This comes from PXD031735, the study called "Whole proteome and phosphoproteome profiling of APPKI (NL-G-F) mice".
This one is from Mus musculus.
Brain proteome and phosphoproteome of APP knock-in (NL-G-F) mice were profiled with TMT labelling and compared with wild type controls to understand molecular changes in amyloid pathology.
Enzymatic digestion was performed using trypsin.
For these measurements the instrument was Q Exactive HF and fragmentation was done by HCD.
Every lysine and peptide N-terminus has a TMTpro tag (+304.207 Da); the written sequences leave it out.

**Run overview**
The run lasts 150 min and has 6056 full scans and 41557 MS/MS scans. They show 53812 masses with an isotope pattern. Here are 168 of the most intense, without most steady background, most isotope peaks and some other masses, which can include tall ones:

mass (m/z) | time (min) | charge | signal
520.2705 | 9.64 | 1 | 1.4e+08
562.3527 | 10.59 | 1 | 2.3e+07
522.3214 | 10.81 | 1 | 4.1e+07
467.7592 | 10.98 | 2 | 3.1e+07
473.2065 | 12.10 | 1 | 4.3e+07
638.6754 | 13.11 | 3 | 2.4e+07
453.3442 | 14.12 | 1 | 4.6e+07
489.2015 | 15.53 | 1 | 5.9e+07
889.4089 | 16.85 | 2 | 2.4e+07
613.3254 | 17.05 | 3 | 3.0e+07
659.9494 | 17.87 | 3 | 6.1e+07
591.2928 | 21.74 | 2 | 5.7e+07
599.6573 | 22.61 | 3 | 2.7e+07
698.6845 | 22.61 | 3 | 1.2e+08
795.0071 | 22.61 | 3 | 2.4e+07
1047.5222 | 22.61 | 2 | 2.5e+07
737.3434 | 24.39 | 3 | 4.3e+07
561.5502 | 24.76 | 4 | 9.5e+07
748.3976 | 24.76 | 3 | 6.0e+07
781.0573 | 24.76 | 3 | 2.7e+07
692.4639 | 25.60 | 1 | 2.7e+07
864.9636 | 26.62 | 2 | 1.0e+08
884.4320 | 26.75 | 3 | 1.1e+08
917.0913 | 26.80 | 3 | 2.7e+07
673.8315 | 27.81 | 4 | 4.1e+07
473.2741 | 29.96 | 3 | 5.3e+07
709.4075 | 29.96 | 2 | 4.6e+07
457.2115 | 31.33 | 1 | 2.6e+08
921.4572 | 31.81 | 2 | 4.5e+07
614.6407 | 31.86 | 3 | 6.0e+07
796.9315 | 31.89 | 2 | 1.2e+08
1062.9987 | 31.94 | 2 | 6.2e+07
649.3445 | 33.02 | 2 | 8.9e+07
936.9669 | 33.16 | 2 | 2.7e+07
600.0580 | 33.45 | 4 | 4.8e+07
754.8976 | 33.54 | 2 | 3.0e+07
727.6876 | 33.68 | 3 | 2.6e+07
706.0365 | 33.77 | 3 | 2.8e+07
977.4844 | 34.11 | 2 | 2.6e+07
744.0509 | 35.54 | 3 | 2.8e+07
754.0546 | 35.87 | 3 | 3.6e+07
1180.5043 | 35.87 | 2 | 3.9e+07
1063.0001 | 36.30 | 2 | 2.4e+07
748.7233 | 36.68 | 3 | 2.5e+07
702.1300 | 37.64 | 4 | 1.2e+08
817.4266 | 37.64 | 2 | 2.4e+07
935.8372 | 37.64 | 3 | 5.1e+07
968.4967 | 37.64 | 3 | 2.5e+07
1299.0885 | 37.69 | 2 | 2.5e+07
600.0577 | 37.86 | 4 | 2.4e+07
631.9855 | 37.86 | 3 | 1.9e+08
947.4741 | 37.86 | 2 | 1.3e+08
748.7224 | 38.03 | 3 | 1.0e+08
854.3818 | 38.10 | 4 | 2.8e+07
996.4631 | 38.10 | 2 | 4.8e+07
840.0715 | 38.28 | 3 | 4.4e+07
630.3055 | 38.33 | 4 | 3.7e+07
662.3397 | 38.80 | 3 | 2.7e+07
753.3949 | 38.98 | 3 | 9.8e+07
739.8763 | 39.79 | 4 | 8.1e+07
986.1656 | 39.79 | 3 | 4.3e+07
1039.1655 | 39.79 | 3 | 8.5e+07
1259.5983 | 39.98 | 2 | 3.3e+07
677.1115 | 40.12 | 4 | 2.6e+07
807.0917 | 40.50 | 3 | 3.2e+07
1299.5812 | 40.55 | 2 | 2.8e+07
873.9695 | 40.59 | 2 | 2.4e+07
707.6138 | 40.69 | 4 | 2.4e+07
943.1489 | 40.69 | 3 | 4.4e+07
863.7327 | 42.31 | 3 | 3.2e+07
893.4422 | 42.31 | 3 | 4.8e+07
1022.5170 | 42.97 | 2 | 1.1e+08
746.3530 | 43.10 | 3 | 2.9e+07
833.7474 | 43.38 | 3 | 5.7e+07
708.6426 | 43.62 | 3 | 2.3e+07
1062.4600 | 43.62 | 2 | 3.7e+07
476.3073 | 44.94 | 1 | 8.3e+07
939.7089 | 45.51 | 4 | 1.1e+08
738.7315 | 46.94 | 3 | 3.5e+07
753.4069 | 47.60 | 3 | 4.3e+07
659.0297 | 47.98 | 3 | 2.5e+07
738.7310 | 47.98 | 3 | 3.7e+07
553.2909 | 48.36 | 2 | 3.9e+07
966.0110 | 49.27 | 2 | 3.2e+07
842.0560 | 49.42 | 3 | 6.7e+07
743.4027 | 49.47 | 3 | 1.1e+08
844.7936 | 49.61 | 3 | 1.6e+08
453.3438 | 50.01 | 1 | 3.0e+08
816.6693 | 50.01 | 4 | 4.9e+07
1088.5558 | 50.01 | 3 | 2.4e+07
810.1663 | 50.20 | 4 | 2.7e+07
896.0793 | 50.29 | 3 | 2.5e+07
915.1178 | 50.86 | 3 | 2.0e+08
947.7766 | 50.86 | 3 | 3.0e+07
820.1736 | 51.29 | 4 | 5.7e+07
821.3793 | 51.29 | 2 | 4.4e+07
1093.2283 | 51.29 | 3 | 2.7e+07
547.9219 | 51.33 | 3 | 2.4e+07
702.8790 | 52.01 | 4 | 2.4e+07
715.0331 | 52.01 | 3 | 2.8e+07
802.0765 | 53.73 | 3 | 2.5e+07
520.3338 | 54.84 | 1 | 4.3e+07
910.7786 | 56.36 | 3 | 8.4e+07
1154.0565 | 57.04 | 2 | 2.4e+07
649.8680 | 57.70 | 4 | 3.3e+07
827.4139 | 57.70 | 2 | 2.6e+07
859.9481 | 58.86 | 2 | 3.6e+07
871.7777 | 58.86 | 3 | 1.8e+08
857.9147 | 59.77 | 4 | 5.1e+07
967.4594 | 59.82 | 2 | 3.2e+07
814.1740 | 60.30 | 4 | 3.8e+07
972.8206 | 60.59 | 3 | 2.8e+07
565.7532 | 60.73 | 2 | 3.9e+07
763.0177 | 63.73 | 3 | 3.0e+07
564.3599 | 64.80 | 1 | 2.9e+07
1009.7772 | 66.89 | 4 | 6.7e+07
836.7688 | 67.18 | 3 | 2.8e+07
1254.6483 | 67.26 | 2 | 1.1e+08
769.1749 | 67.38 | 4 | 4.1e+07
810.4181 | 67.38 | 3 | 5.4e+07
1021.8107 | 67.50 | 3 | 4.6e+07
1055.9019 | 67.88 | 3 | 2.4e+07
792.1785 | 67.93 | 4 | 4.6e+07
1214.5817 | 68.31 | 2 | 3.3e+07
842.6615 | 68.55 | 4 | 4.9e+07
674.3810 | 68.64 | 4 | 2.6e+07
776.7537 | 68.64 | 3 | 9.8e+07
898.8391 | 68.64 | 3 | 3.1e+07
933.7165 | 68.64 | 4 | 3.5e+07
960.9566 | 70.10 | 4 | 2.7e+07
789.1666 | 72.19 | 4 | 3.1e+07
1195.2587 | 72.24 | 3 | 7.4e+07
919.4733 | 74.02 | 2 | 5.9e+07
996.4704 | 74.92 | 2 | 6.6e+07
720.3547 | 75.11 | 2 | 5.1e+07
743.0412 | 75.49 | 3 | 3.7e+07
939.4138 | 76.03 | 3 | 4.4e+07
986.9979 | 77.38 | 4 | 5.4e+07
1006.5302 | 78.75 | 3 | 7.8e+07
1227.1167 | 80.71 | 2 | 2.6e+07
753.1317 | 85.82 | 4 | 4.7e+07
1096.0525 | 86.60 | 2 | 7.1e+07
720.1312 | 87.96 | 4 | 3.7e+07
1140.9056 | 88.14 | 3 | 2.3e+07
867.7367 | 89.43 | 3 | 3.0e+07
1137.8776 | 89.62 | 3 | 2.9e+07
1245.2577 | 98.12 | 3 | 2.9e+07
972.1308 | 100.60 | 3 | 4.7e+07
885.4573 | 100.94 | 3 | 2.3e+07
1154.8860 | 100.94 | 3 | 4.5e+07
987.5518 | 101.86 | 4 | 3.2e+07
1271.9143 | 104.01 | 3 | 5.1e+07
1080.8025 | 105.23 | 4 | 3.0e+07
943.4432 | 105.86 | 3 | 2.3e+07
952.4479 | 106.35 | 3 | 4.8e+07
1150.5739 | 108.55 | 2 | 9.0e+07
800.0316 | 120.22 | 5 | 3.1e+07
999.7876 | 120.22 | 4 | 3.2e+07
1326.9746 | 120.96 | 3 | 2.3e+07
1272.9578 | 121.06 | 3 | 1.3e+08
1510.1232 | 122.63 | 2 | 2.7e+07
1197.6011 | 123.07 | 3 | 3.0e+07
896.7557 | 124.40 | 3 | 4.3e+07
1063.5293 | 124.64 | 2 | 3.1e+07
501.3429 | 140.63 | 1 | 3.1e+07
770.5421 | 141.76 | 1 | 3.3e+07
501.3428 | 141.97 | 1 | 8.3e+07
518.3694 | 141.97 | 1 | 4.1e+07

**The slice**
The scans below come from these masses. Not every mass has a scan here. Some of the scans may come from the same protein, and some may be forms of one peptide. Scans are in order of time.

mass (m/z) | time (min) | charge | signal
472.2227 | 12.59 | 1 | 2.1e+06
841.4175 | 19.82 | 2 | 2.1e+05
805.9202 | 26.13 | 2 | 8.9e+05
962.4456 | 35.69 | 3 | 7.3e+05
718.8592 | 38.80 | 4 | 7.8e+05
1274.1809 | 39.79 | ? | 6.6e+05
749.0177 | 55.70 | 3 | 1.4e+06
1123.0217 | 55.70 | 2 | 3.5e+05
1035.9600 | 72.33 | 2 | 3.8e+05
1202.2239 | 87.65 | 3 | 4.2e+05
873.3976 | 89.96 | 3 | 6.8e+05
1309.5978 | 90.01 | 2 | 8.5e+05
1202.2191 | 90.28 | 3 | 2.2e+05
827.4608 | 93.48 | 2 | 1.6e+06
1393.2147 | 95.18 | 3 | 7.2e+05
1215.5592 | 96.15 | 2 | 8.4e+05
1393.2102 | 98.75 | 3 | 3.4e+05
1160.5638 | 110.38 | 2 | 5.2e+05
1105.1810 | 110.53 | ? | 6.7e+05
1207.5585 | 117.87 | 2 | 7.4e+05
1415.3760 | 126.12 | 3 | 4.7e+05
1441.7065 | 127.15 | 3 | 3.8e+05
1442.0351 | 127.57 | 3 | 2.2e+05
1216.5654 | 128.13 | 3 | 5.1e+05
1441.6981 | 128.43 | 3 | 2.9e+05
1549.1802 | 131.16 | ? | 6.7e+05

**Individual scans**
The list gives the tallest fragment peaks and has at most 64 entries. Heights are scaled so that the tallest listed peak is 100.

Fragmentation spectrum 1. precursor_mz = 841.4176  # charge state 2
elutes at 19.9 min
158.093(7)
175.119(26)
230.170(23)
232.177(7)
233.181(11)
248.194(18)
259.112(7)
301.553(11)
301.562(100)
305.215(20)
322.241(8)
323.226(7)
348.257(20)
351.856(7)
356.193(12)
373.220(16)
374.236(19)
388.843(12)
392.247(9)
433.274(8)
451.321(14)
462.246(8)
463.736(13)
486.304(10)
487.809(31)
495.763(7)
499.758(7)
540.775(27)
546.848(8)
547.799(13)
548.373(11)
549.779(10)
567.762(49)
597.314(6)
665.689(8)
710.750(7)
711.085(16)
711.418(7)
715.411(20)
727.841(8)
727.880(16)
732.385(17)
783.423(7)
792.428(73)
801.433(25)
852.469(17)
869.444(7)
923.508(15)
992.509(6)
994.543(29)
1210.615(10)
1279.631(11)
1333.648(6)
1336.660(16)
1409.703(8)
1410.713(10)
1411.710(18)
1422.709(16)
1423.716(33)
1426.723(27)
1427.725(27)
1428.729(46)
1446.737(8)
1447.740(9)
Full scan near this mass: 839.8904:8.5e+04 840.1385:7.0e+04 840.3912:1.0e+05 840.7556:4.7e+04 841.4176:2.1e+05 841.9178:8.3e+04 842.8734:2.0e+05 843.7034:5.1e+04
Best match: S[Phospho]SEAAHGATLPTR, probability 90%; SS[Phospho]EAAHGATLPTR, probability 10%
Too few site-determining ions to place the modification firmly.
Annotated peaks, taking the likeliest candidate:
792.43	precursor-H3PO4++
994.54	y10
175.12	y1
305.22	tag ion
715.41	y7
852.47	y8
732.39	b5-H3PO4
373.22	y3
923.51	y9
463.74	b7-H3PO4++
356.19	y3-NH3
486.30	y4
549.78	b9-H3PO4++
1210.62	y12
869.44	b6-H3PO4
158.09	y1-NH3

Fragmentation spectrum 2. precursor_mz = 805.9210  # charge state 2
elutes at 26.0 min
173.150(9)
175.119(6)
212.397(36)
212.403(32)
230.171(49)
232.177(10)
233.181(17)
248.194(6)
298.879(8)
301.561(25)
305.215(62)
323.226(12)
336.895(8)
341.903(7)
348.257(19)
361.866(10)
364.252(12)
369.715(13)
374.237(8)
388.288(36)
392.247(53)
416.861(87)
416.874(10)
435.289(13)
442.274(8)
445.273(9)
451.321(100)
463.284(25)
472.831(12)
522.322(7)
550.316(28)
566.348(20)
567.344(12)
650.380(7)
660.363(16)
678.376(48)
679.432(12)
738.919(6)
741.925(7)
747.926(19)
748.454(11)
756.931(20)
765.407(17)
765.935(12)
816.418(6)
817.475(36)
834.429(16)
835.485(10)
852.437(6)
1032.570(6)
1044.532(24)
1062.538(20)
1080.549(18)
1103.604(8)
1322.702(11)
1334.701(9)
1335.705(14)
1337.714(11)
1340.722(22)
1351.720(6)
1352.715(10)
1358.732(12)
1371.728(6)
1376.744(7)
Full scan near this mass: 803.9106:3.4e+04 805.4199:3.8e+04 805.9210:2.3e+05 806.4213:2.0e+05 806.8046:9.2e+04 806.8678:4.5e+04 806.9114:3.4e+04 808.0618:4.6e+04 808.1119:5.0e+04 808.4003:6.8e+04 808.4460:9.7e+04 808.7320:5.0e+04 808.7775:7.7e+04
Best match: SASQSS[Phospho]LDK, probability 99%
Annotated peaks:
451.32	y1
305.22	tag ion
392.25	b1
678.38	b4
550.32	b3
463.28	b2
756.93	precursor-H3PO4++
1062.54	b8-H3PO4
566.35	y2
765.41	b5
660.36	b4-H2O
834.43	b6-H3PO4
435.29	a2
364.25	a1
679.43	y3
748.45	y4-H3PO4
835.49	y5-H3PO4
445.27	b2-H2O
650.38	a4
522.32	a3

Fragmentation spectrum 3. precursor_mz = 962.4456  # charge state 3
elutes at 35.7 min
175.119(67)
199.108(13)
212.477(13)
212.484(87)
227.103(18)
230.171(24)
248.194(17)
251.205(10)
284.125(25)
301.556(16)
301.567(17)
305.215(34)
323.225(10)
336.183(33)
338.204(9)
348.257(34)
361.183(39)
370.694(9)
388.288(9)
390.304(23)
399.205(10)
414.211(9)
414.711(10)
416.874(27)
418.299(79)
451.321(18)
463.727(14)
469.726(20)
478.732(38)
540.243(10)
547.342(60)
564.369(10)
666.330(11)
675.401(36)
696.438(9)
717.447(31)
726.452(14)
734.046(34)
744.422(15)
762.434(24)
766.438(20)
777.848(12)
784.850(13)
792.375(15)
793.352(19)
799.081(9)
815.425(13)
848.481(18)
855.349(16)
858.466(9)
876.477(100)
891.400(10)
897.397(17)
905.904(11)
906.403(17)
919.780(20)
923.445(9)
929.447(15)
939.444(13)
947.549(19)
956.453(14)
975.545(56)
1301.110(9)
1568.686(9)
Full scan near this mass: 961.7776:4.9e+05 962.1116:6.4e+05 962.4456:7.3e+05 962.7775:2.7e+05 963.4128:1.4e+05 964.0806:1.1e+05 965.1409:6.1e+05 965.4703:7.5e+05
Best match: LEQSNVPEGPGSGTGDESS[Phospho]GPRGER selected as M+2, probability 80%; LEQSNVPEGPGSGTGDES[Phospho]SGPRGER selected as M+2, probability 20%
Too few site-determining ions to place the modification firmly.
Annotated peaks, taking the likeliest candidate:
876.48	b5
418.30	b1
175.12	y1
547.34	b2
975.55	b6
361.18	y3
478.73	y9-H3PO4++
675.40	b3
305.22	tag ion
336.18	y6++
284.13	internal-PEG
762.43	b4
390.30	a1
947.55	a6
848.48	a5
227.10	internal-PE
906.40	y19-H3PO4++ M+1
744.42	b4-H2O
956.45	y9-H3PO4
199.11	internal-PE-CO
905.90	y19-H3PO4++
414.71	y8-H3PO4++ M+1
858.47	b5-H2O
370.69	y7-H3PO4++
414.21	y8-H3PO4++

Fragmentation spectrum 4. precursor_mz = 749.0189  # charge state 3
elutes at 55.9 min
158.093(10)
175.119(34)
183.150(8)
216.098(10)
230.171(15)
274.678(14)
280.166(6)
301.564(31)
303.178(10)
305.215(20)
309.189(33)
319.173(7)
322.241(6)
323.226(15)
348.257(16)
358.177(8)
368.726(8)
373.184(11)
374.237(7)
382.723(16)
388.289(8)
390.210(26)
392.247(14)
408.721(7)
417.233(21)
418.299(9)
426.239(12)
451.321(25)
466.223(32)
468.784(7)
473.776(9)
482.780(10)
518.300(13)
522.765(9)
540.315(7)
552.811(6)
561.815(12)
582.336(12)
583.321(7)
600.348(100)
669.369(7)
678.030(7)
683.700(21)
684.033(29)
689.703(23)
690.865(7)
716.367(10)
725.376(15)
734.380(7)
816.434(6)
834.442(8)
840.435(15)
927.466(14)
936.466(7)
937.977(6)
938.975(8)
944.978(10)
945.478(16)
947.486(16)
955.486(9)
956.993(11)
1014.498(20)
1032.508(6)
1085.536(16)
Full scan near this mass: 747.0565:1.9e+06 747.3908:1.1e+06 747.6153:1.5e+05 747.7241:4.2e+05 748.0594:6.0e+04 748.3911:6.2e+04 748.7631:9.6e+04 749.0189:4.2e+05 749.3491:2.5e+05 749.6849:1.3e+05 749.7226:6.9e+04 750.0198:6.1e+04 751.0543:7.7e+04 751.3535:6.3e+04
Best match: SRS[Phospho]FSLASSGNS[Phospho]PISQR, probability 95%; S[Phospho]RSFSLASSGNS[Phospho]PISQR, probability 5%
Too few site-determining ions to place the modification firmly.
Annotated peaks, taking the likeliest candidate:
600.35	y5
175.12	y1
309.19	b3-H3PO4++
466.22	b5-H2O++
390.21	y3
305.22	tag ion
1014.50	y10-H3PO4
1085.54	y11-H3PO4
382.72	b4-H3PO4++
840.44	y8-H3PO4
927.47	y9-H3PO4
274.68	b2++
392.25	b1
518.30	b7-H3PO4++
426.24	b5-H3PO4++
582.34	y5-H2O
561.82	b8-H3PO4++
373.18	y3-NH3
216.10	internal-SQ
158.09	y1-NH3
303.18	y2
482.78	b6-H3PO4++
522.77	b6-H2O++
358.18	b3++
669.37	y6-H3PO4
583.32	y5-NH3
690.87	b11-H3PO4++

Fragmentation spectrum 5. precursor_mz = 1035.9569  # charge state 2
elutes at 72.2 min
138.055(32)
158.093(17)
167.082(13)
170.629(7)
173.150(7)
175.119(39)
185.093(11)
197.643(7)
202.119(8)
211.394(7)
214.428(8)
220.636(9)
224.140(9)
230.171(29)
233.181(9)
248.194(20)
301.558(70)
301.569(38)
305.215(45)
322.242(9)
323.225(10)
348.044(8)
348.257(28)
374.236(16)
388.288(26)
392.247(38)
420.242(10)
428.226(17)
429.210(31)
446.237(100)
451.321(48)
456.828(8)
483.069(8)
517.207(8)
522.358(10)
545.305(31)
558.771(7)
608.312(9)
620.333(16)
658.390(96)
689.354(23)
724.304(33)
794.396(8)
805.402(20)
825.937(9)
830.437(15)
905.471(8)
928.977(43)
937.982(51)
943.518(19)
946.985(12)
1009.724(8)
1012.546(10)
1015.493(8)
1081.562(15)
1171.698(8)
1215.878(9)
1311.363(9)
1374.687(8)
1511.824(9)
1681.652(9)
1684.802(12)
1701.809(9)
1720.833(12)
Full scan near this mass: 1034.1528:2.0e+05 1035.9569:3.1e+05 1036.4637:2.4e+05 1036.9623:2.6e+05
Best match: SGGNSSS[Phospho]S[Phospho]LGDIVPSSR, probability 70%; SGGNS[Phospho]SSS[Phospho]LGDIVPSSR, probability 20%
Too few site-determining ions to place the modification firmly.
Annotated peaks, taking the likeliest candidate:
446.24	y4
658.39	y6
305.22	tag ion
175.12	y1
392.25	b1
545.31	y5
429.21	y4-NH3
689.35	b5-H2O
943.52	y9
428.23	y4-H2O
158.09	y1-NH3
620.33	b4
830.44	y8
1012.55	y10-H3PO4
794.40	b6

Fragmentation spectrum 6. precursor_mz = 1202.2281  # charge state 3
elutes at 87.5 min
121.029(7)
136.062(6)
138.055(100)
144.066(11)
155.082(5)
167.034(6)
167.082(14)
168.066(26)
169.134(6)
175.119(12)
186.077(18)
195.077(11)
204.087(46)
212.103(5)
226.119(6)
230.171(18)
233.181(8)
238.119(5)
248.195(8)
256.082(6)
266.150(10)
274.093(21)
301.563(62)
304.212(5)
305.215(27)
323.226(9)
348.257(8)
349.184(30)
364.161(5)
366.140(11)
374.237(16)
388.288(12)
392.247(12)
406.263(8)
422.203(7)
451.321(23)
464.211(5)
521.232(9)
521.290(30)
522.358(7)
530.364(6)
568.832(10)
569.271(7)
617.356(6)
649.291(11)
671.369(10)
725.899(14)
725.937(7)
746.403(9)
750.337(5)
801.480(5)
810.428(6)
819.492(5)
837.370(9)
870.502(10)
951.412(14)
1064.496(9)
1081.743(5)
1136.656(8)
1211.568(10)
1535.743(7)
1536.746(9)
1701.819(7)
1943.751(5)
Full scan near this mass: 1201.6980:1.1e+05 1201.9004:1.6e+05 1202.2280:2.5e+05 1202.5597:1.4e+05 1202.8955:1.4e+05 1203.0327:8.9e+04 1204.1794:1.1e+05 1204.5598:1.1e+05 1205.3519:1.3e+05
Best match: TN[Deamidated]GKGS[Phospho]PEEQS[Phospho]PSPVQFINSTGAGDSSR selected as M+1, probability 90%
Annotated peaks:
349.18	y3
521.29	b2
305.22	tag ion
951.41	y10
175.12	y1
649.29	y7
1211.57	y12
568.83	b6-H3PO4++
837.37	y9
1064.50	y11
1536.75	y15 M+1
746.40	b9-H3PO4++
521.23	y5
406.26	b1
1136.66	b6-H3PO4
1701.82	y17-H2O
1535.74	y15
617.36	b7-H3PO4++
810.43	b10-H3PO4++
750.34	y8
464.21	y4

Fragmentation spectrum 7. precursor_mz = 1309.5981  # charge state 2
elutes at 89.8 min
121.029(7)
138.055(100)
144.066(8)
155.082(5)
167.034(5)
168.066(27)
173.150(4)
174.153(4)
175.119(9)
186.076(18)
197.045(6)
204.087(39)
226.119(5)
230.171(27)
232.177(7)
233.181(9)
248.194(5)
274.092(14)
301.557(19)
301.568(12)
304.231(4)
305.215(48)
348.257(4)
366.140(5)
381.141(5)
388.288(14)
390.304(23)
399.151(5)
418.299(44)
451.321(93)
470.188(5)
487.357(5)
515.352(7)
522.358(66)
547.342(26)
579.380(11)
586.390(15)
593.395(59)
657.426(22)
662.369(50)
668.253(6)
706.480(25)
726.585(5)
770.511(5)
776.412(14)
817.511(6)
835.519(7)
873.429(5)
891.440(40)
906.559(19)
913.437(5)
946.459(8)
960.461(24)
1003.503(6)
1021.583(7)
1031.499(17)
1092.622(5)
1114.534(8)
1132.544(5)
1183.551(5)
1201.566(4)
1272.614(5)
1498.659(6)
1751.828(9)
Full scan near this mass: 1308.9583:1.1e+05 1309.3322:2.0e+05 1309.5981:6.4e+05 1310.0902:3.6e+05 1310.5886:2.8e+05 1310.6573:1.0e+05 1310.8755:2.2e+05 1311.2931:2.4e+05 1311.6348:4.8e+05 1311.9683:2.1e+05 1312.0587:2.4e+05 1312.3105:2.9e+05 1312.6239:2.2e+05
Best match: LEDNDS[Phospho]ATS[Phospho]EADAEIAAK, probability 75%; LEDNDSAT[Phospho]S[Phospho]EADAEIAAK, probability 15%; LEDNDS[Phospho]AT[Phospho]SEADAEIAAK, probability 5%
Too few site-determining ions to place the modification firmly.
Annotated peaks, taking the likeliest candidate:
451.32	y1
522.36	y2
593.40	y3
662.37	b3
305.22	tag ion
418.30	b1
891.44	b5
547.34	b2
706.48	y4
960.46	b6-H3PO4
390.30	a1
906.56	y6
1031.50	b7-H3PO4
776.41	b4
1021.58	y7
835.52	y5
817.51	y5-H2O
1092.62	y8
873.43	b5-H2O
1132.54	b8-H3PO4

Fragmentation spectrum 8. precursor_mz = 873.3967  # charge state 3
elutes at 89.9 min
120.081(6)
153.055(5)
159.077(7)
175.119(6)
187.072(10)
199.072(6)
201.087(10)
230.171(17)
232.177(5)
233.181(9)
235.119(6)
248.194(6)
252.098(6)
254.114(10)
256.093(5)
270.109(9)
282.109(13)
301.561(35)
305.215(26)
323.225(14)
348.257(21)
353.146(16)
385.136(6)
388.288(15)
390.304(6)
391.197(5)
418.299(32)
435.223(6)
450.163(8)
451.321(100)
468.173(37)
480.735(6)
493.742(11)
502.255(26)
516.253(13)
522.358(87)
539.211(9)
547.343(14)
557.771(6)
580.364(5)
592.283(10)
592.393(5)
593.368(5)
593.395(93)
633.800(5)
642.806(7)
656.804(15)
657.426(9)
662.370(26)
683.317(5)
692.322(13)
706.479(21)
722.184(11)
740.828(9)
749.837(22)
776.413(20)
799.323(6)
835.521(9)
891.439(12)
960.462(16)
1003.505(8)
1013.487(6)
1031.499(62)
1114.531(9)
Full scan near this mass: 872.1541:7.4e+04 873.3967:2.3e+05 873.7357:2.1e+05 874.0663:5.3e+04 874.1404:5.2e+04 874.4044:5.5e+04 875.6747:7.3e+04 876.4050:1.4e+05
Best match: LEDNDS[Phospho]ATS[Phospho]EADAEIAAK, probability 80%; LEDNDS[Phospho]AT[Phospho]SEADAEIAAK, probability 20%
Too few site-determining ions to place the modification firmly.
Annotated peaks, taking the likeliest candidate:
451.32	y1
593.40	y3
522.36	y2
1031.50	b7-H3PO4
418.30	b1
662.37	b3
305.22	tag ion
706.48	y4
776.41	b4
960.46	b6-H3PO4
547.34	b2
891.44	b5
201.09	internal-EA
187.07	internal-AD
835.52	y5
159.08	internal-AD-CO
390.30	a1

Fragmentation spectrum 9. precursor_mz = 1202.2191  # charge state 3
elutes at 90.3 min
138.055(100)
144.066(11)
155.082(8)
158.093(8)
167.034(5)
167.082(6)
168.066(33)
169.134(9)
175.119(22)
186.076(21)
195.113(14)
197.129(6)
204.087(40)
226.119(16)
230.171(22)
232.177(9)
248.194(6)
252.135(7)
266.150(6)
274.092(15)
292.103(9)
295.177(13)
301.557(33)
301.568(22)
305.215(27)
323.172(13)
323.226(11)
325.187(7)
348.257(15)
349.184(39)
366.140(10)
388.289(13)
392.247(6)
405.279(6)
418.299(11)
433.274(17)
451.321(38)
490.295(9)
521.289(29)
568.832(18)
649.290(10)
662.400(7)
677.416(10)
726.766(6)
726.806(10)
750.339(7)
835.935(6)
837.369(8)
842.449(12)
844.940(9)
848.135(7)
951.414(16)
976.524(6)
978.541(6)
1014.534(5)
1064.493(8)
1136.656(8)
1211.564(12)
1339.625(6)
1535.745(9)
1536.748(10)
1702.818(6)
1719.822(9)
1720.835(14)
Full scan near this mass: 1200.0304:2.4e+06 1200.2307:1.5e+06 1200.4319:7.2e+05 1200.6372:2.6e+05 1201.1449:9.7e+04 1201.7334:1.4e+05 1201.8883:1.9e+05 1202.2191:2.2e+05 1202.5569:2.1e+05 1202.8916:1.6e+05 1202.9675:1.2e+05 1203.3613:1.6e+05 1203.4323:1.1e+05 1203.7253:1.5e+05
Best match: T[Phospho]N[Deamidated]GKGS[Phospho]PEEQSPSPVQFINSTGAGDSSR selected as M+1, probability 75%; TNGKGS[Phospho]PEEQS[Phospho]PSPVQFINSTGAGDSSR selected as M+2, probability 5%
Annotated peaks, taking the likeliest candidate:
349.18	y3
305.22	tag ion
175.12	y1
951.41	y10
1720.84	y17 M+1
1211.56	y12
1536.75	y15 M+1
649.29	y7
1535.75	y15
1719.82	y17
158.09	y1-NH3
1064.49	y11
837.37	y9
750.34	y8
1339.63	y13
1702.82	y17-NH3

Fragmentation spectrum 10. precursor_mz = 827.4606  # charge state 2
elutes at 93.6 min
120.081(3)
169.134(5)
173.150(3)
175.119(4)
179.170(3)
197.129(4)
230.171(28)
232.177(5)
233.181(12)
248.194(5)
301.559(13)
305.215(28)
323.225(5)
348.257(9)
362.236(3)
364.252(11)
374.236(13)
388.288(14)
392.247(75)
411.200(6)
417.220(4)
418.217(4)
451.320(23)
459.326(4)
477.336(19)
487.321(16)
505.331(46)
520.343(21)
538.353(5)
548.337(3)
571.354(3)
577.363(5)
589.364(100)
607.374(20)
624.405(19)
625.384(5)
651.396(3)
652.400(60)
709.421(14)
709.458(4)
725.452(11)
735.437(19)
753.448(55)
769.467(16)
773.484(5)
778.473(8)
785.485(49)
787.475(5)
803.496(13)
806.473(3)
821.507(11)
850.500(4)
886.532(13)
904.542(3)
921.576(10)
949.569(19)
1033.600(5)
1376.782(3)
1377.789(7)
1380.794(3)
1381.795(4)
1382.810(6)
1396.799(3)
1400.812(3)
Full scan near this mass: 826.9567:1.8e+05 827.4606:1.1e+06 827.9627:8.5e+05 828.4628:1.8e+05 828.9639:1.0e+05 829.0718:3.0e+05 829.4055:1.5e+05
Best match: SIFTPVS[Phospho]SK, probability 70%; SIFTPVSS[Phospho]K, probability 30%
Too few site-determining ions to place the modification firmly.
Annotated peaks, taking the likeliest candidate:
392.25	b1
652.40	b3
753.45	b4
505.33	b2
305.22	tag ion
451.32	y1
520.34	y2-H2O
607.37	y3-H3PO4
624.41	a3
477.34	a2
735.44	b4-H2O
949.57	b6
487.32	b2-H2O
803.50	y5-H3PO4
364.25	a1
725.45	a4
921.58	a6
778.47	precursor-H3PO4++
538.35	y2
169.13	internal-PV-CO
197.13	internal-PV
850.50	b5
120.08	Imm-F
904.54	y6-H3PO4

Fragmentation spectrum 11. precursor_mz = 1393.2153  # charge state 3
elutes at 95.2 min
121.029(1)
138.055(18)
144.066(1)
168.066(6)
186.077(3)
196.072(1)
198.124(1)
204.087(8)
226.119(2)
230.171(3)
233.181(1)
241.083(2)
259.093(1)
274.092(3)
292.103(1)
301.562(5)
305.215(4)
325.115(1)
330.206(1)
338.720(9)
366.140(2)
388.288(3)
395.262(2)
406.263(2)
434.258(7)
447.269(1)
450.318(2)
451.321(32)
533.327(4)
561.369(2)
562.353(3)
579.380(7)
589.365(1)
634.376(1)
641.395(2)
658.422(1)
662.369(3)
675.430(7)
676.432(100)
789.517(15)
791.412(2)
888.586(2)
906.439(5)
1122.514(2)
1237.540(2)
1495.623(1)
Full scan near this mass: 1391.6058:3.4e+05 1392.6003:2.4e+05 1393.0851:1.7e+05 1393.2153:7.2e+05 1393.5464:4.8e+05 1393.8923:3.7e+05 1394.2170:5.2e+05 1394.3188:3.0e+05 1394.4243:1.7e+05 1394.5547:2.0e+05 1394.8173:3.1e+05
Best match: EVEEDSEDEEM[Oxidation]S[Phospho]EDEDDS[Phospho]S[Phospho]GEEEVVIPQK, probability 75%
Annotated peaks:
676.43	y3
451.32	y1
789.52	y4
338.72	y3++
579.38	y2
434.26	b1
906.44	b5
305.22	tag ion
533.33	b2
562.35	y2-NH3
662.37	b3
226.12	internal-PQ
791.41	b4
241.08	internal-EE-H2O
888.59	y5
395.26	y4++
561.37	y2-H2O
406.26	a1
1237.54	b8
1122.51	b7
658.42	y3-H2O
198.12	internal-PQ-CO
634.38	a3
330.21	y3-NH3++
1495.62	b10
259.09	internal-EE

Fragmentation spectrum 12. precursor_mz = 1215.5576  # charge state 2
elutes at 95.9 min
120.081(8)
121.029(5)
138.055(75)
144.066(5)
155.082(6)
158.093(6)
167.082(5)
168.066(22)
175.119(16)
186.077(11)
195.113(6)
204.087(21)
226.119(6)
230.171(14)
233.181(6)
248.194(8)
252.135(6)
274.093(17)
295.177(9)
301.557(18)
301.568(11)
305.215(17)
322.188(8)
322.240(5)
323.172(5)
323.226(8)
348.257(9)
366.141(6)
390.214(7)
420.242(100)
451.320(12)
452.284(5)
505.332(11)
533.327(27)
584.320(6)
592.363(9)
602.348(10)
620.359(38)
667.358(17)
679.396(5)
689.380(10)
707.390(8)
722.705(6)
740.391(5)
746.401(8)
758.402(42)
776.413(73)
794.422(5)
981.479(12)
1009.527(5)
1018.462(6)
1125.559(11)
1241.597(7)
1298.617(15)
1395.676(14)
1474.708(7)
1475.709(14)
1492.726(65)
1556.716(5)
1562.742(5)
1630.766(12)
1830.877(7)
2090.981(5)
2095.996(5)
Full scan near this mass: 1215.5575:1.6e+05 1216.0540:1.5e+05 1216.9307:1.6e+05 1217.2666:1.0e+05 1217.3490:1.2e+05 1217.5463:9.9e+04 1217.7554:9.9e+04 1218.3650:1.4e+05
Best match: DLSSS[Phospho]PPGPYGQEM[Oxidation]YVFR, probability 75%; DLSSSPPGPY[Phospho]GQEM[Oxidation]YVFR, probability 10%
Too few site-determining ions to place the modification firmly.
Annotated peaks, taking the likeliest candidate:
420.24	b1
776.41	b5-H3PO4
1492.73	y13-CH4SO
620.36	b3
533.33	b2
667.36	y5-CH4SO
305.22	tag ion
175.12	y1
1298.62	y11-CH4SO
1395.68	y12-CH4SO
981.48	y8-CH4SO
505.33	a2
602.35	b3-H2O
689.38	b4-H2O
592.36	a3
707.39	b4
322.19	y2
120.08	Imm-F
1241.60	y10-CH4SO
584.32	y4
158.09	y1-NH3
252.14	internal-PPG
1556.72	y13
679.40	a4

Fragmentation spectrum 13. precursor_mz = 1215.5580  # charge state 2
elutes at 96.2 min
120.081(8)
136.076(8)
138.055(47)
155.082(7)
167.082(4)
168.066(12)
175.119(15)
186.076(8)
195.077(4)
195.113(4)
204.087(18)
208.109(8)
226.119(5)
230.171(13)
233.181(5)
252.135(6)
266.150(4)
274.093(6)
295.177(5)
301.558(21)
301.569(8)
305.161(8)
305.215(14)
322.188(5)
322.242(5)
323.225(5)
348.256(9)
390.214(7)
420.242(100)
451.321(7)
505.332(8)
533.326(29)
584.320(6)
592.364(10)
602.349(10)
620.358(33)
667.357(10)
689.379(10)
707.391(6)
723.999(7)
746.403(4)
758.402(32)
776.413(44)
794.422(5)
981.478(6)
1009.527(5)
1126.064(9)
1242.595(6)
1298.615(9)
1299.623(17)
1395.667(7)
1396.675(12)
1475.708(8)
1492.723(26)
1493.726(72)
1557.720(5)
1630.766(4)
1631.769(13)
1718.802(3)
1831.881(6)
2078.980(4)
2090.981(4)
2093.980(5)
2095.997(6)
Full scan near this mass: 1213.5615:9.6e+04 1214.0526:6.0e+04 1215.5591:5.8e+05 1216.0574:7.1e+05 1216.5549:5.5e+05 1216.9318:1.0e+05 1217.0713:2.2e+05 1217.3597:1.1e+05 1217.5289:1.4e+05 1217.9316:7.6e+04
Best match: DLSSSPPGPY[Phospho]GQEM[Oxidation]YVFR, probability 75%; DLSSS[Phospho]PPGPYGQEM[Oxidation]YVFR, probability 15%
Too few site-determining ions to place the modification firmly.
Annotated peaks, taking the likeliest candidate:
420.24	b1
776.41	b5-H2O
620.36	b3
533.33	b2
175.12	y1
305.22	tag ion
667.36	y5-CH4SO
592.36	a3
689.38	b4-H2O
602.35	b3-H2O
305.16	y2-NH3
120.08	Imm-F
505.33	a2
136.08	Imm-Y
252.14	internal-PPG
981.48	y8-CH4SO
584.32	y4
707.39	b4
794.42	b5
322.19	y2

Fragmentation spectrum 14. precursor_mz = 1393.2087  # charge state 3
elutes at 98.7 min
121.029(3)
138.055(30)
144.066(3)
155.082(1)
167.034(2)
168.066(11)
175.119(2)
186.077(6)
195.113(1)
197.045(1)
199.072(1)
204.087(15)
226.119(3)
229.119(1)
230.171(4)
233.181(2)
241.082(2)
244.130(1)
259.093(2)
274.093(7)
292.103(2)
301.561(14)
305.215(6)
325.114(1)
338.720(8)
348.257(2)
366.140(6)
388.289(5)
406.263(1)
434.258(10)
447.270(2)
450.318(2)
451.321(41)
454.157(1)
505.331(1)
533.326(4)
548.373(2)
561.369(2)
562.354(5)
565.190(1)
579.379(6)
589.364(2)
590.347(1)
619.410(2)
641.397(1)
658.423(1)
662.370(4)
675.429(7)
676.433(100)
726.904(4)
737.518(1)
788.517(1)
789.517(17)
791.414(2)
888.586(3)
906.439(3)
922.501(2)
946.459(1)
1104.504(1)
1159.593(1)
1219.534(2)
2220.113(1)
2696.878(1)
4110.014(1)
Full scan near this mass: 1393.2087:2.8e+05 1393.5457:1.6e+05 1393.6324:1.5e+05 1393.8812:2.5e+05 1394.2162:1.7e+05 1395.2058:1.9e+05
Best match: EVEEDS[Phospho]EDEEM[Oxidation]SEDEDDS[Phospho]S[Phospho]GEEEVVIPQK, probability 30%; EVEEDS[Phospho]EDEEM[Oxidation]S[Phospho]EDEDDS[Phospho]SGEEEVVIPQK, probability 30%; EVEEDS[Phospho]EDEEM[Oxidation]S[Phospho]EDEDDSS[Phospho]GEEEVVIPQK, probability 25%
Too few site-determining ions to place the modification firmly.
Annotated peaks, taking the likeliest candidate:
676.43	y3
451.32	y1
789.52	y4
434.26	b1
338.72	y3++
579.38	y2
305.22	tag ion
562.35	y2-NH3
662.37	b3
533.33	b2
888.59	y5
906.44	b5
226.12	internal-PQ
1219.53	b8-H3PO4
561.37	y2-H2O
791.41	b4
241.08	internal-EE-H2O
259.09	internal-EE
229.12	internal-VE
406.26	a1
658.42	y3-H2O
1104.50	b7-H3PO4
505.33	a2

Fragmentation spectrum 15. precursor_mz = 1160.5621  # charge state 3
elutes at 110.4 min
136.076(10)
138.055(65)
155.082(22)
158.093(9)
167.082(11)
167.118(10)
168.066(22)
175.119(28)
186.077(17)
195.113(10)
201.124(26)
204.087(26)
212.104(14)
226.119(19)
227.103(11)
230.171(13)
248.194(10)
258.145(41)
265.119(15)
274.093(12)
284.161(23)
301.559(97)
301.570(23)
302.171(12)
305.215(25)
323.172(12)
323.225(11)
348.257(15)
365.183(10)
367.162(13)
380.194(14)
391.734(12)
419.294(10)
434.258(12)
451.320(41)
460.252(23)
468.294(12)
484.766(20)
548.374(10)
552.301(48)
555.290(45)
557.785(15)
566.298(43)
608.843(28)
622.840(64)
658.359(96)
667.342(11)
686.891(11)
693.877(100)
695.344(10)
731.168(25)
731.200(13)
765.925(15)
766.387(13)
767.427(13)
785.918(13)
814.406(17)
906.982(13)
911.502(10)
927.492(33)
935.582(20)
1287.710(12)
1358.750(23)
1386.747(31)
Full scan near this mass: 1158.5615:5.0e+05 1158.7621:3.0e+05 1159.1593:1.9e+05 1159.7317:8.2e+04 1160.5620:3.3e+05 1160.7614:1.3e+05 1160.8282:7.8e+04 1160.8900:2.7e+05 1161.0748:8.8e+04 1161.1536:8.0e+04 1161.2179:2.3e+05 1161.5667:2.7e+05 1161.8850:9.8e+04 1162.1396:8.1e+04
Best match: RPSHEGYLAAPSLEGPGPDGDGQM[Oxidation]QLVTS[Phospho]L, probability 80%; RPSHEGYLAAPSLEGPGPDGDGQM[Oxidation]QLVT[Phospho]SL, probability 5%
Too few site-determining ions to place the modification firmly.
Annotated peaks, taking the likeliest candidate:
693.88	b10++
658.36	b9++
622.84	b8++
566.30	b7++
1386.75	b10
201.12	y2-H3PO4
305.22	tag ion
1358.75	a10
484.77	b6++
557.79	b7-NH3++
212.10	internal-GPG
367.16	internal-PGPD
785.92	b12++
906.98	b14++
391.73	b4++
302.17	y3-H3PO4
911.50	b5
136.08	Imm-Y

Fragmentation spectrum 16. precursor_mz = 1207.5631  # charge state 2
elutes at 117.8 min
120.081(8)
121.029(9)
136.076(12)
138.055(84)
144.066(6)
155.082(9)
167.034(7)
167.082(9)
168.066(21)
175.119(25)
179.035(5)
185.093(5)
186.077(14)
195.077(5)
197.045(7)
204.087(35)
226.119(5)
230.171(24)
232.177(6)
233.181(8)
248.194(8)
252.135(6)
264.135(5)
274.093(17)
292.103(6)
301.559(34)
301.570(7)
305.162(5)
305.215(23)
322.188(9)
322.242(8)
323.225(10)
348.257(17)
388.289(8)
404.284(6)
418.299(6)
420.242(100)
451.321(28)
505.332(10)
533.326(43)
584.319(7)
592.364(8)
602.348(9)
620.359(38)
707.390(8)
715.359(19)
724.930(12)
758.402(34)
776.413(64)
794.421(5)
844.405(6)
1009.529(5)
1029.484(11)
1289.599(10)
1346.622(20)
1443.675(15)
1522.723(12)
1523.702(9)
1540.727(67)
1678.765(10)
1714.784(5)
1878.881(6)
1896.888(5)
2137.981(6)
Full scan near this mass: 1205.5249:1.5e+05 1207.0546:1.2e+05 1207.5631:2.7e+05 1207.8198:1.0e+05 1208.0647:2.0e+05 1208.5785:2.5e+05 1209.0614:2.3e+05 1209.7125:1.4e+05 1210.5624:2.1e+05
Best match: DLSSS[Phospho]PPGPYGQEMYVFR, probability 99%
Annotated peaks:
420.24	b1
1540.73	y13
776.41	b5-H3PO4
533.33	b2
620.36	b3
175.12	y1
305.22	tag ion
1346.62	y11
715.36	y5
1443.68	y12
1522.72	y13-H2O
136.08	Imm-Y
1029.48	y8
505.33	a2
1289.60	y10
1523.70	y13-NH3
155.08	internal-PG
602.35	b3-H2O
322.19	y2
120.08	Imm-F
707.39	b4
592.36	a3
584.32	y4
252.14	internal-PPG
844.41	y6
305.16	y2-NH3
1896.89	y17-H3PO4

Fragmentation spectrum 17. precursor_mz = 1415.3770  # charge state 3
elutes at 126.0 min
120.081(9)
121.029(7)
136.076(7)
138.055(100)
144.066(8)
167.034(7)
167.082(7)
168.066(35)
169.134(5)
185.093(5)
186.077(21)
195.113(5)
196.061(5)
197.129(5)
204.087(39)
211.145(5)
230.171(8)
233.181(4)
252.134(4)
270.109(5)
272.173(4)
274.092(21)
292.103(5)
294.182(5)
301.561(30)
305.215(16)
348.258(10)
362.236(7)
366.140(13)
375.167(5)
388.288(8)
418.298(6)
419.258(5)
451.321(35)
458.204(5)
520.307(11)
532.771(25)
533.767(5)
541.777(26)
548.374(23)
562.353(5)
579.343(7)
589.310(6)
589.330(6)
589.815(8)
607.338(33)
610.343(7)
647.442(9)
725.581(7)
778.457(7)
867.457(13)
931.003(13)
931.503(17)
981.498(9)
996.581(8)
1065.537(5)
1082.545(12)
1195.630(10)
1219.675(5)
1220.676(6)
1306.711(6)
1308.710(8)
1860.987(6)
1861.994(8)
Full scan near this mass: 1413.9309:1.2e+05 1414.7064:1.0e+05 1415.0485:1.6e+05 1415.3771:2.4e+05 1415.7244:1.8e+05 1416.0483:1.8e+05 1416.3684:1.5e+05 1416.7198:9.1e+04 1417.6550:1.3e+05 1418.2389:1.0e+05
Best match: GGTSPYNTLIAESVGFNPSSPPVFNSPGS[Phospho]YREPK selected as M+2, probability 85%; GGTSPYNTLIAESVGFNPSSPPVFNS[Phospho]PGSYREPK selected as M+2, probability 5%
Too few site-determining ions to place the modification firmly.
Annotated peaks, taking the likeliest candidate:
451.32	y1
607.34	b4
548.37	y2
931.50	y14-H3PO4++ M+1
305.22	tag ion
931.00	y14-H3PO4++
867.46	b6
1082.55	b8
520.31	b3
1195.63	b9
120.08	Imm-F
981.50	b7
1308.71	b10
1861.99	y14-H3PO4 M+1
996.58	y5
362.24	b1
136.08	Imm-Y
579.34	a4
610.34	y8-H3PO4++
1860.99	y14-H3PO4
589.33	b4-H2O
1220.68	y8-H3PO4 M+1
1306.71	y9-H3PO4
1219.68	y8-H3PO4
419.26	b2
375.17	internal-PYN
294.18	internal-PPV

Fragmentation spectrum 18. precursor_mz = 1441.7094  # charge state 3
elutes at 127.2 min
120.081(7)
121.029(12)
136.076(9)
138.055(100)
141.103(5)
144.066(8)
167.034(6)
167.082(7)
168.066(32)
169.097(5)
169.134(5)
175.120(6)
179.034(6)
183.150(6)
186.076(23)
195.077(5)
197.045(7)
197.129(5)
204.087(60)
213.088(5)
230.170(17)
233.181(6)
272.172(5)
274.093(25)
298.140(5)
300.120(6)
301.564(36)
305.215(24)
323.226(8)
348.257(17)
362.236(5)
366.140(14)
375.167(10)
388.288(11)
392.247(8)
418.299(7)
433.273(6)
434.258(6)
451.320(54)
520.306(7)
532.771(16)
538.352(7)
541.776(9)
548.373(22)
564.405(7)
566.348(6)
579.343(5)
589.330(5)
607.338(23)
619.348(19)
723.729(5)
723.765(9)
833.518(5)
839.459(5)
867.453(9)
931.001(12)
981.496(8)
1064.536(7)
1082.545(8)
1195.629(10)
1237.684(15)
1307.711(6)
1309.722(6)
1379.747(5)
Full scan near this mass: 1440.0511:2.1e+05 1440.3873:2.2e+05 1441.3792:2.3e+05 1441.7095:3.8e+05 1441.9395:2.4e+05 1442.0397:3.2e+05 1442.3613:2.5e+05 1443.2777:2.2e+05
Best match: GGTSPYNTLIAESVGFNPSS[Phospho]PPVFNS[Phospho]PGSYREPK selected as M+1, probability 60%; GGTSPYNTLIAES[Phospho]VGFNPSSPPVFNS[Phospho]PGSYREPK selected as M+1, probability 15%; GGTSPYNTLIAESVGFNPS[Phospho]SPPVFNS[Phospho]PGSYREPK selected as M+1, probability 10%
Too few site-determining ions to place the modification firmly.
Annotated peaks, taking the likeliest candidate:
451.32	y1
305.22	tag ion
607.34	b4
548.37	y2
619.35	y8++
1237.68	y8
931.00	y14-H3PO4++
375.17	internal-PYN
1195.63	b9
136.08	Imm-Y
867.45	b6
1082.55	b8
981.50	b7
120.08	Imm-F
1064.54	b8-H2O
520.31	b3
579.34	a4
362.24	b1
1379.75	b11
839.46	a6
589.33	b4-H2O
833.52	y4

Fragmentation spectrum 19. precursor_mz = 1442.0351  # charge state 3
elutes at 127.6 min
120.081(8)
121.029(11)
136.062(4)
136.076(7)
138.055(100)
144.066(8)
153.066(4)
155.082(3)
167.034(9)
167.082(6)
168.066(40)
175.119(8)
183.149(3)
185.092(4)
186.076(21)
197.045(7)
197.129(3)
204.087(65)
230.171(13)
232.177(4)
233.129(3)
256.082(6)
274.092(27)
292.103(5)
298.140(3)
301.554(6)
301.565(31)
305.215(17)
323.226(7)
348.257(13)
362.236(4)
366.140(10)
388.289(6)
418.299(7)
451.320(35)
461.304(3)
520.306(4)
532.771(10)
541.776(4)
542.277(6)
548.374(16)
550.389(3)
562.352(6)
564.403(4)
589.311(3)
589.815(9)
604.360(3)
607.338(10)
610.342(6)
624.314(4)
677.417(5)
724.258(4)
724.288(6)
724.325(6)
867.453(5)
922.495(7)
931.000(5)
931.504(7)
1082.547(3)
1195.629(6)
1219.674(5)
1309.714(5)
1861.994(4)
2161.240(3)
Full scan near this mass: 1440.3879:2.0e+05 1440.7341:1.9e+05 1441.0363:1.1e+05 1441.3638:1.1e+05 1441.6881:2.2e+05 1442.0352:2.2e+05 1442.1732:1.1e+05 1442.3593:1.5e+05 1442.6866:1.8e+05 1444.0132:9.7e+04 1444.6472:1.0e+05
Best match: GGTSPYNTLIAESVGFNPSS[Phospho]PPVFNSPGS[Phospho]YREPK selected as M+2, probability 50%; GGTSPYNTLIAES[Phospho]VGFNPSSPPVFNSPGS[Phospho]YREPK selected as M+2, probability 15%; GGTSPYNTLIAESVGFNPS[Phospho]SPPVFNSPGS[Phospho]YREPK selected as M+2, probability 10%; GGTSPYNTLIAESVGFNPSSPPVFNS[Phospho]PGS[Phospho]YREPK selected as M+2, probability 10%
Too few site-determining ions to place the modification firmly.
Annotated peaks, taking the likeliest candidate:
451.32	y1
305.22	tag ion
548.37	y2
607.34	b4
120.08	Imm-F
931.50	y14-H3PO4++ M+1
136.08	Imm-Y
1195.63	b9
610.34	y8-H3PO4++
1219.67	y8-H3PO4
931.00	y14-H3PO4++
677.42	y3
867.45	b6
520.31	b3
362.24	b1
1082.55	b8

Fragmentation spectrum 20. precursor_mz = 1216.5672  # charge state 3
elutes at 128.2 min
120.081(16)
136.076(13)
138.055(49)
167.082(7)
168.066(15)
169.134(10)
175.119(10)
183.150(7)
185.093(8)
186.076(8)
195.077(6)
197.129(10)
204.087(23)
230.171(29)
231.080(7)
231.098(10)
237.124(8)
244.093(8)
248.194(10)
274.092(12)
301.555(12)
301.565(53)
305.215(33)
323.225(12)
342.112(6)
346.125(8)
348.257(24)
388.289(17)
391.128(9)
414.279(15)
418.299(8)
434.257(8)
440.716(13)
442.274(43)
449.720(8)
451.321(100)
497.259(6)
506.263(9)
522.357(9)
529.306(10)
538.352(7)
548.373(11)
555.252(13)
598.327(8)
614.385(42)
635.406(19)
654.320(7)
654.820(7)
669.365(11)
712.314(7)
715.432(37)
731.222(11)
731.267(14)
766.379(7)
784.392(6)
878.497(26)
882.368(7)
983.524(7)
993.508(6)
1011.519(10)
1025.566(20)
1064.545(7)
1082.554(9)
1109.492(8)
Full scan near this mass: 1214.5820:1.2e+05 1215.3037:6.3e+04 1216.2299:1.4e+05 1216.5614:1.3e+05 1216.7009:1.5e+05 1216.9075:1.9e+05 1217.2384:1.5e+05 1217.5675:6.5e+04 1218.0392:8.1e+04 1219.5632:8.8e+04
Best match: HSS[Phospho]ADNLANEM[Oxidation]TYITETEDVFYTYK selected as M+1, probability 95%
Annotated peaks:
451.32	y1
442.27	b1
614.39	y2
715.43	y3
305.22	tag ion
878.50	y4
1025.57	y5
120.08	Imm-F
414.28	a1
136.08	Imm-Y
555.25	b7++
669.37	b4-H3PO4
529.31	b2
1011.52	b7-H3PO4
231.10	internal-TE
391.13	internal-NEM[Oxidation]
506.26	b7-H3PO4++
1082.55	b8-H3PO4
598.33	b3-H3PO4
1109.49	b7
244.09	internal-NE
449.72	b6-H3PO4++
346.13	internal-TED
712.31	b10++
882.37	b5
784.39	b5-H3PO4

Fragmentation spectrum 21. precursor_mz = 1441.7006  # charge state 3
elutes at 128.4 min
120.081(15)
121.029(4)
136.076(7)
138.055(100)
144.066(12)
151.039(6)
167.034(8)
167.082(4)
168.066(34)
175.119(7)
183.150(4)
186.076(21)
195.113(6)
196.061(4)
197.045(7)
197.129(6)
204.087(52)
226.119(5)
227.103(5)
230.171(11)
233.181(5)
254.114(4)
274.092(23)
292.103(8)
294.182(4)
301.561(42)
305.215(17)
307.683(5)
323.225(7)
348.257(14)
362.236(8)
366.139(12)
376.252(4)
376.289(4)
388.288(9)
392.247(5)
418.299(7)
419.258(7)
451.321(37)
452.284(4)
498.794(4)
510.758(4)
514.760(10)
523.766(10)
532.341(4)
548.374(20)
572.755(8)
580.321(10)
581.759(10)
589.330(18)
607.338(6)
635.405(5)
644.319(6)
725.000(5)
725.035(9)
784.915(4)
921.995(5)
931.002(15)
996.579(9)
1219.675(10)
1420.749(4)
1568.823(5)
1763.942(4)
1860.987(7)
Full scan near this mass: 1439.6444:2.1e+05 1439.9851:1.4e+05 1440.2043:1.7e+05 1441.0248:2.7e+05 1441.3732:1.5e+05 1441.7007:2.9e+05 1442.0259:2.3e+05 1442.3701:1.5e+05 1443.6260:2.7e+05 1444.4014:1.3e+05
Best match: GGTSPY[Phospho]NTLIAESVGFNPSSPPVFNSPGS[Phospho]YREPK selected as M+1, probability 40%; GGTSPYNT[Phospho]LIAESVGFNPSSPPVFNSPGS[Phospho]YREPK selected as M+1, probability 15%; GGTSPY[Phospho]NTLIAESVGFNPSSPPVFNS[Phospho]PGSYREPK selected as M+1, probability 10%; GGTS[Phospho]PYNTLIAESVGFNPSSPPVFNSPGS[Phospho]YREPK selected as M+1, probability 10%
Too few site-determining ions to place the modification firmly.
Annotated peaks, taking the likeliest candidate:
451.32	y1
548.37	y2
589.33	b4-H2O
305.22	tag ion
120.08	Imm-F
931.00	y14-H3PO4++
1219.68	y8-H3PO4
996.58	y5
362.24	b1
136.08	Imm-Y
1860.99	y14-H3PO4
419.26	b2
607.34	b4
498.79	y5++
294.18	internal-PPV
1420.75	y10-H3PO4
1763.94	y13-H3PO4

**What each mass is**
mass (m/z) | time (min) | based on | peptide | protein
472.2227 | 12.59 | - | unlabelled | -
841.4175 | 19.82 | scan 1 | S[Phospho]SEAAHGATLPTR (site uncertain) | Sptbn2
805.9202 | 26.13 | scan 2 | SASQSS[Phospho]LDK | Spag9
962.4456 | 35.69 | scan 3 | LEQSNVPEGPGSGTGDESS[Phospho]GPRGER selected as M+2 (site uncertain) | Sptbn2
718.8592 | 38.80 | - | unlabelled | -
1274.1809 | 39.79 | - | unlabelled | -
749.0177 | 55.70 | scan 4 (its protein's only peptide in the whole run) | SRS[Phospho]FSLASSGNS[Phospho]PISQR (site uncertain) | Osbpl11 (rests on one peptide)
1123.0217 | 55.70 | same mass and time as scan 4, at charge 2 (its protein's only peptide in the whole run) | SRS[Phospho]FSLASSGNS[Phospho]PISQR (site uncertain) | Osbpl11 (rests on one peptide)
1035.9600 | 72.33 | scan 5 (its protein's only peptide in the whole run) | SGGNSSS[Phospho]S[Phospho]LGDIVPSSR (site uncertain) | Cacnb2 (rests on one peptide)
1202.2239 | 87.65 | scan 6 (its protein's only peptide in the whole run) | TN[Deamidated]GKGS[Phospho]PEEQS[Phospho]PSPVQFINSTGAGDSSR selected as M+1 | Cep41 (rests on one peptide)
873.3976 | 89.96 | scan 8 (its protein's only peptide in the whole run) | LEDNDS[Phospho]ATS[Phospho]EADAEIAAK (site uncertain) | Cep41 (rests on one peptide)
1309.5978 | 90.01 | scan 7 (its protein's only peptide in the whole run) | LEDNDS[Phospho]ATS[Phospho]EADAEIAAK (site uncertain) | Cep41 (rests on one peptide)
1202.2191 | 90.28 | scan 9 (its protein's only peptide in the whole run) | T[Phospho]N[Deamidated]GKGS[Phospho]PEEQSPSPVQFINSTGAGDSSR selected as M+1 (uncertain) | Cep41, if the peptide is right (rests on one peptide)
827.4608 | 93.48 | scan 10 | SIFTPVS[Phospho]SK (site uncertain) | Adgrb3
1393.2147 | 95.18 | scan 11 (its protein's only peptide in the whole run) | EVEEDSEDEEM[Oxidation]S[Phospho]EDEDDS[Phospho]S[Phospho]GEEEVVIPQK (uncertain) | Ncl, if the peptide is right (rests on one peptide)
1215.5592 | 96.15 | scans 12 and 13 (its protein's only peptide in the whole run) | DLSSS[Phospho]PPGPYGQEM[Oxidation]YVFR (site uncertain) | Prkab2 (rests on one peptide)
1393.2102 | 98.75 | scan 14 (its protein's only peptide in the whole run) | EVEEDS[Phospho]EDEEM[Oxidation]SEDEDDS[Phospho]S[Phospho]GEEEVVIPQK (site uncertain) | Ncl (rests on one peptide)
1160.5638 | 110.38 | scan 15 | RPSHEGYLAAPSLEGPGPDGDGQM[Oxidation]QLVTS[Phospho]L (site uncertain) | Adgrl1
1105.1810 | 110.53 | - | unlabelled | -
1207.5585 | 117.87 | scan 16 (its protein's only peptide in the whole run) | DLSSS[Phospho]PPGPYGQEMYVFR | Prkab2 (rests on one peptide)
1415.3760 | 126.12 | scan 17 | GGTSPYNTLIAESVGFNPSSPPVFNSPGS[Phospho]YREPK selected as M+2 (site uncertain) | Adgrl1
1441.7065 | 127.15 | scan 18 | GGTSPYNTLIAESVGFNPSS[Phospho]PPVFNS[Phospho]PGSYREPK selected as M+1 (site uncertain) | Adgrl1
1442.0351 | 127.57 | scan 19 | GGTSPYNTLIAESVGFNPSS[Phospho]PPVFNSPGS[Phospho]YREPK selected as M+2 (site uncertain) | Adgrl1
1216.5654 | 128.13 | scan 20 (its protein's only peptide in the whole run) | HSS[Phospho]ADNLANEM[Oxidation]TYITETEDVFYTYK selected as M+1 | Ptpn3 (rests on one peptide)
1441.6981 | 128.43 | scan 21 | GGTSPY[Phospho]NTLIAESVGFNPSSPPVFNSPGS[Phospho]YREPK selected as M+1 (only a guess) | Adgrl1, if the peptide is right
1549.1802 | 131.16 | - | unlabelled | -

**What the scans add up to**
- Scans 1 and 3: 2 peptides of Spectrin beta chain (Sptbn2, Q68FG2). These scans cover residues 2158-2182 and 2199-2211 of its 2388 residues.
- Scans 6, 7 and 8: 2 peptides of Centrosomal protein of 41 kDa (Cep41, Q99NF3). These scans cover residues 91-136 of its 373 residues. Scan 9 may belong here too.
- Scans 15, 17, 18 and 19: 2 peptides of Adhesion G protein-coupled receptor L1 (Adgrl1, Q80TR1). These scans cover residues 1189-1222 and 1437-1466 of its 1466 residues. Scan 21 may belong here too.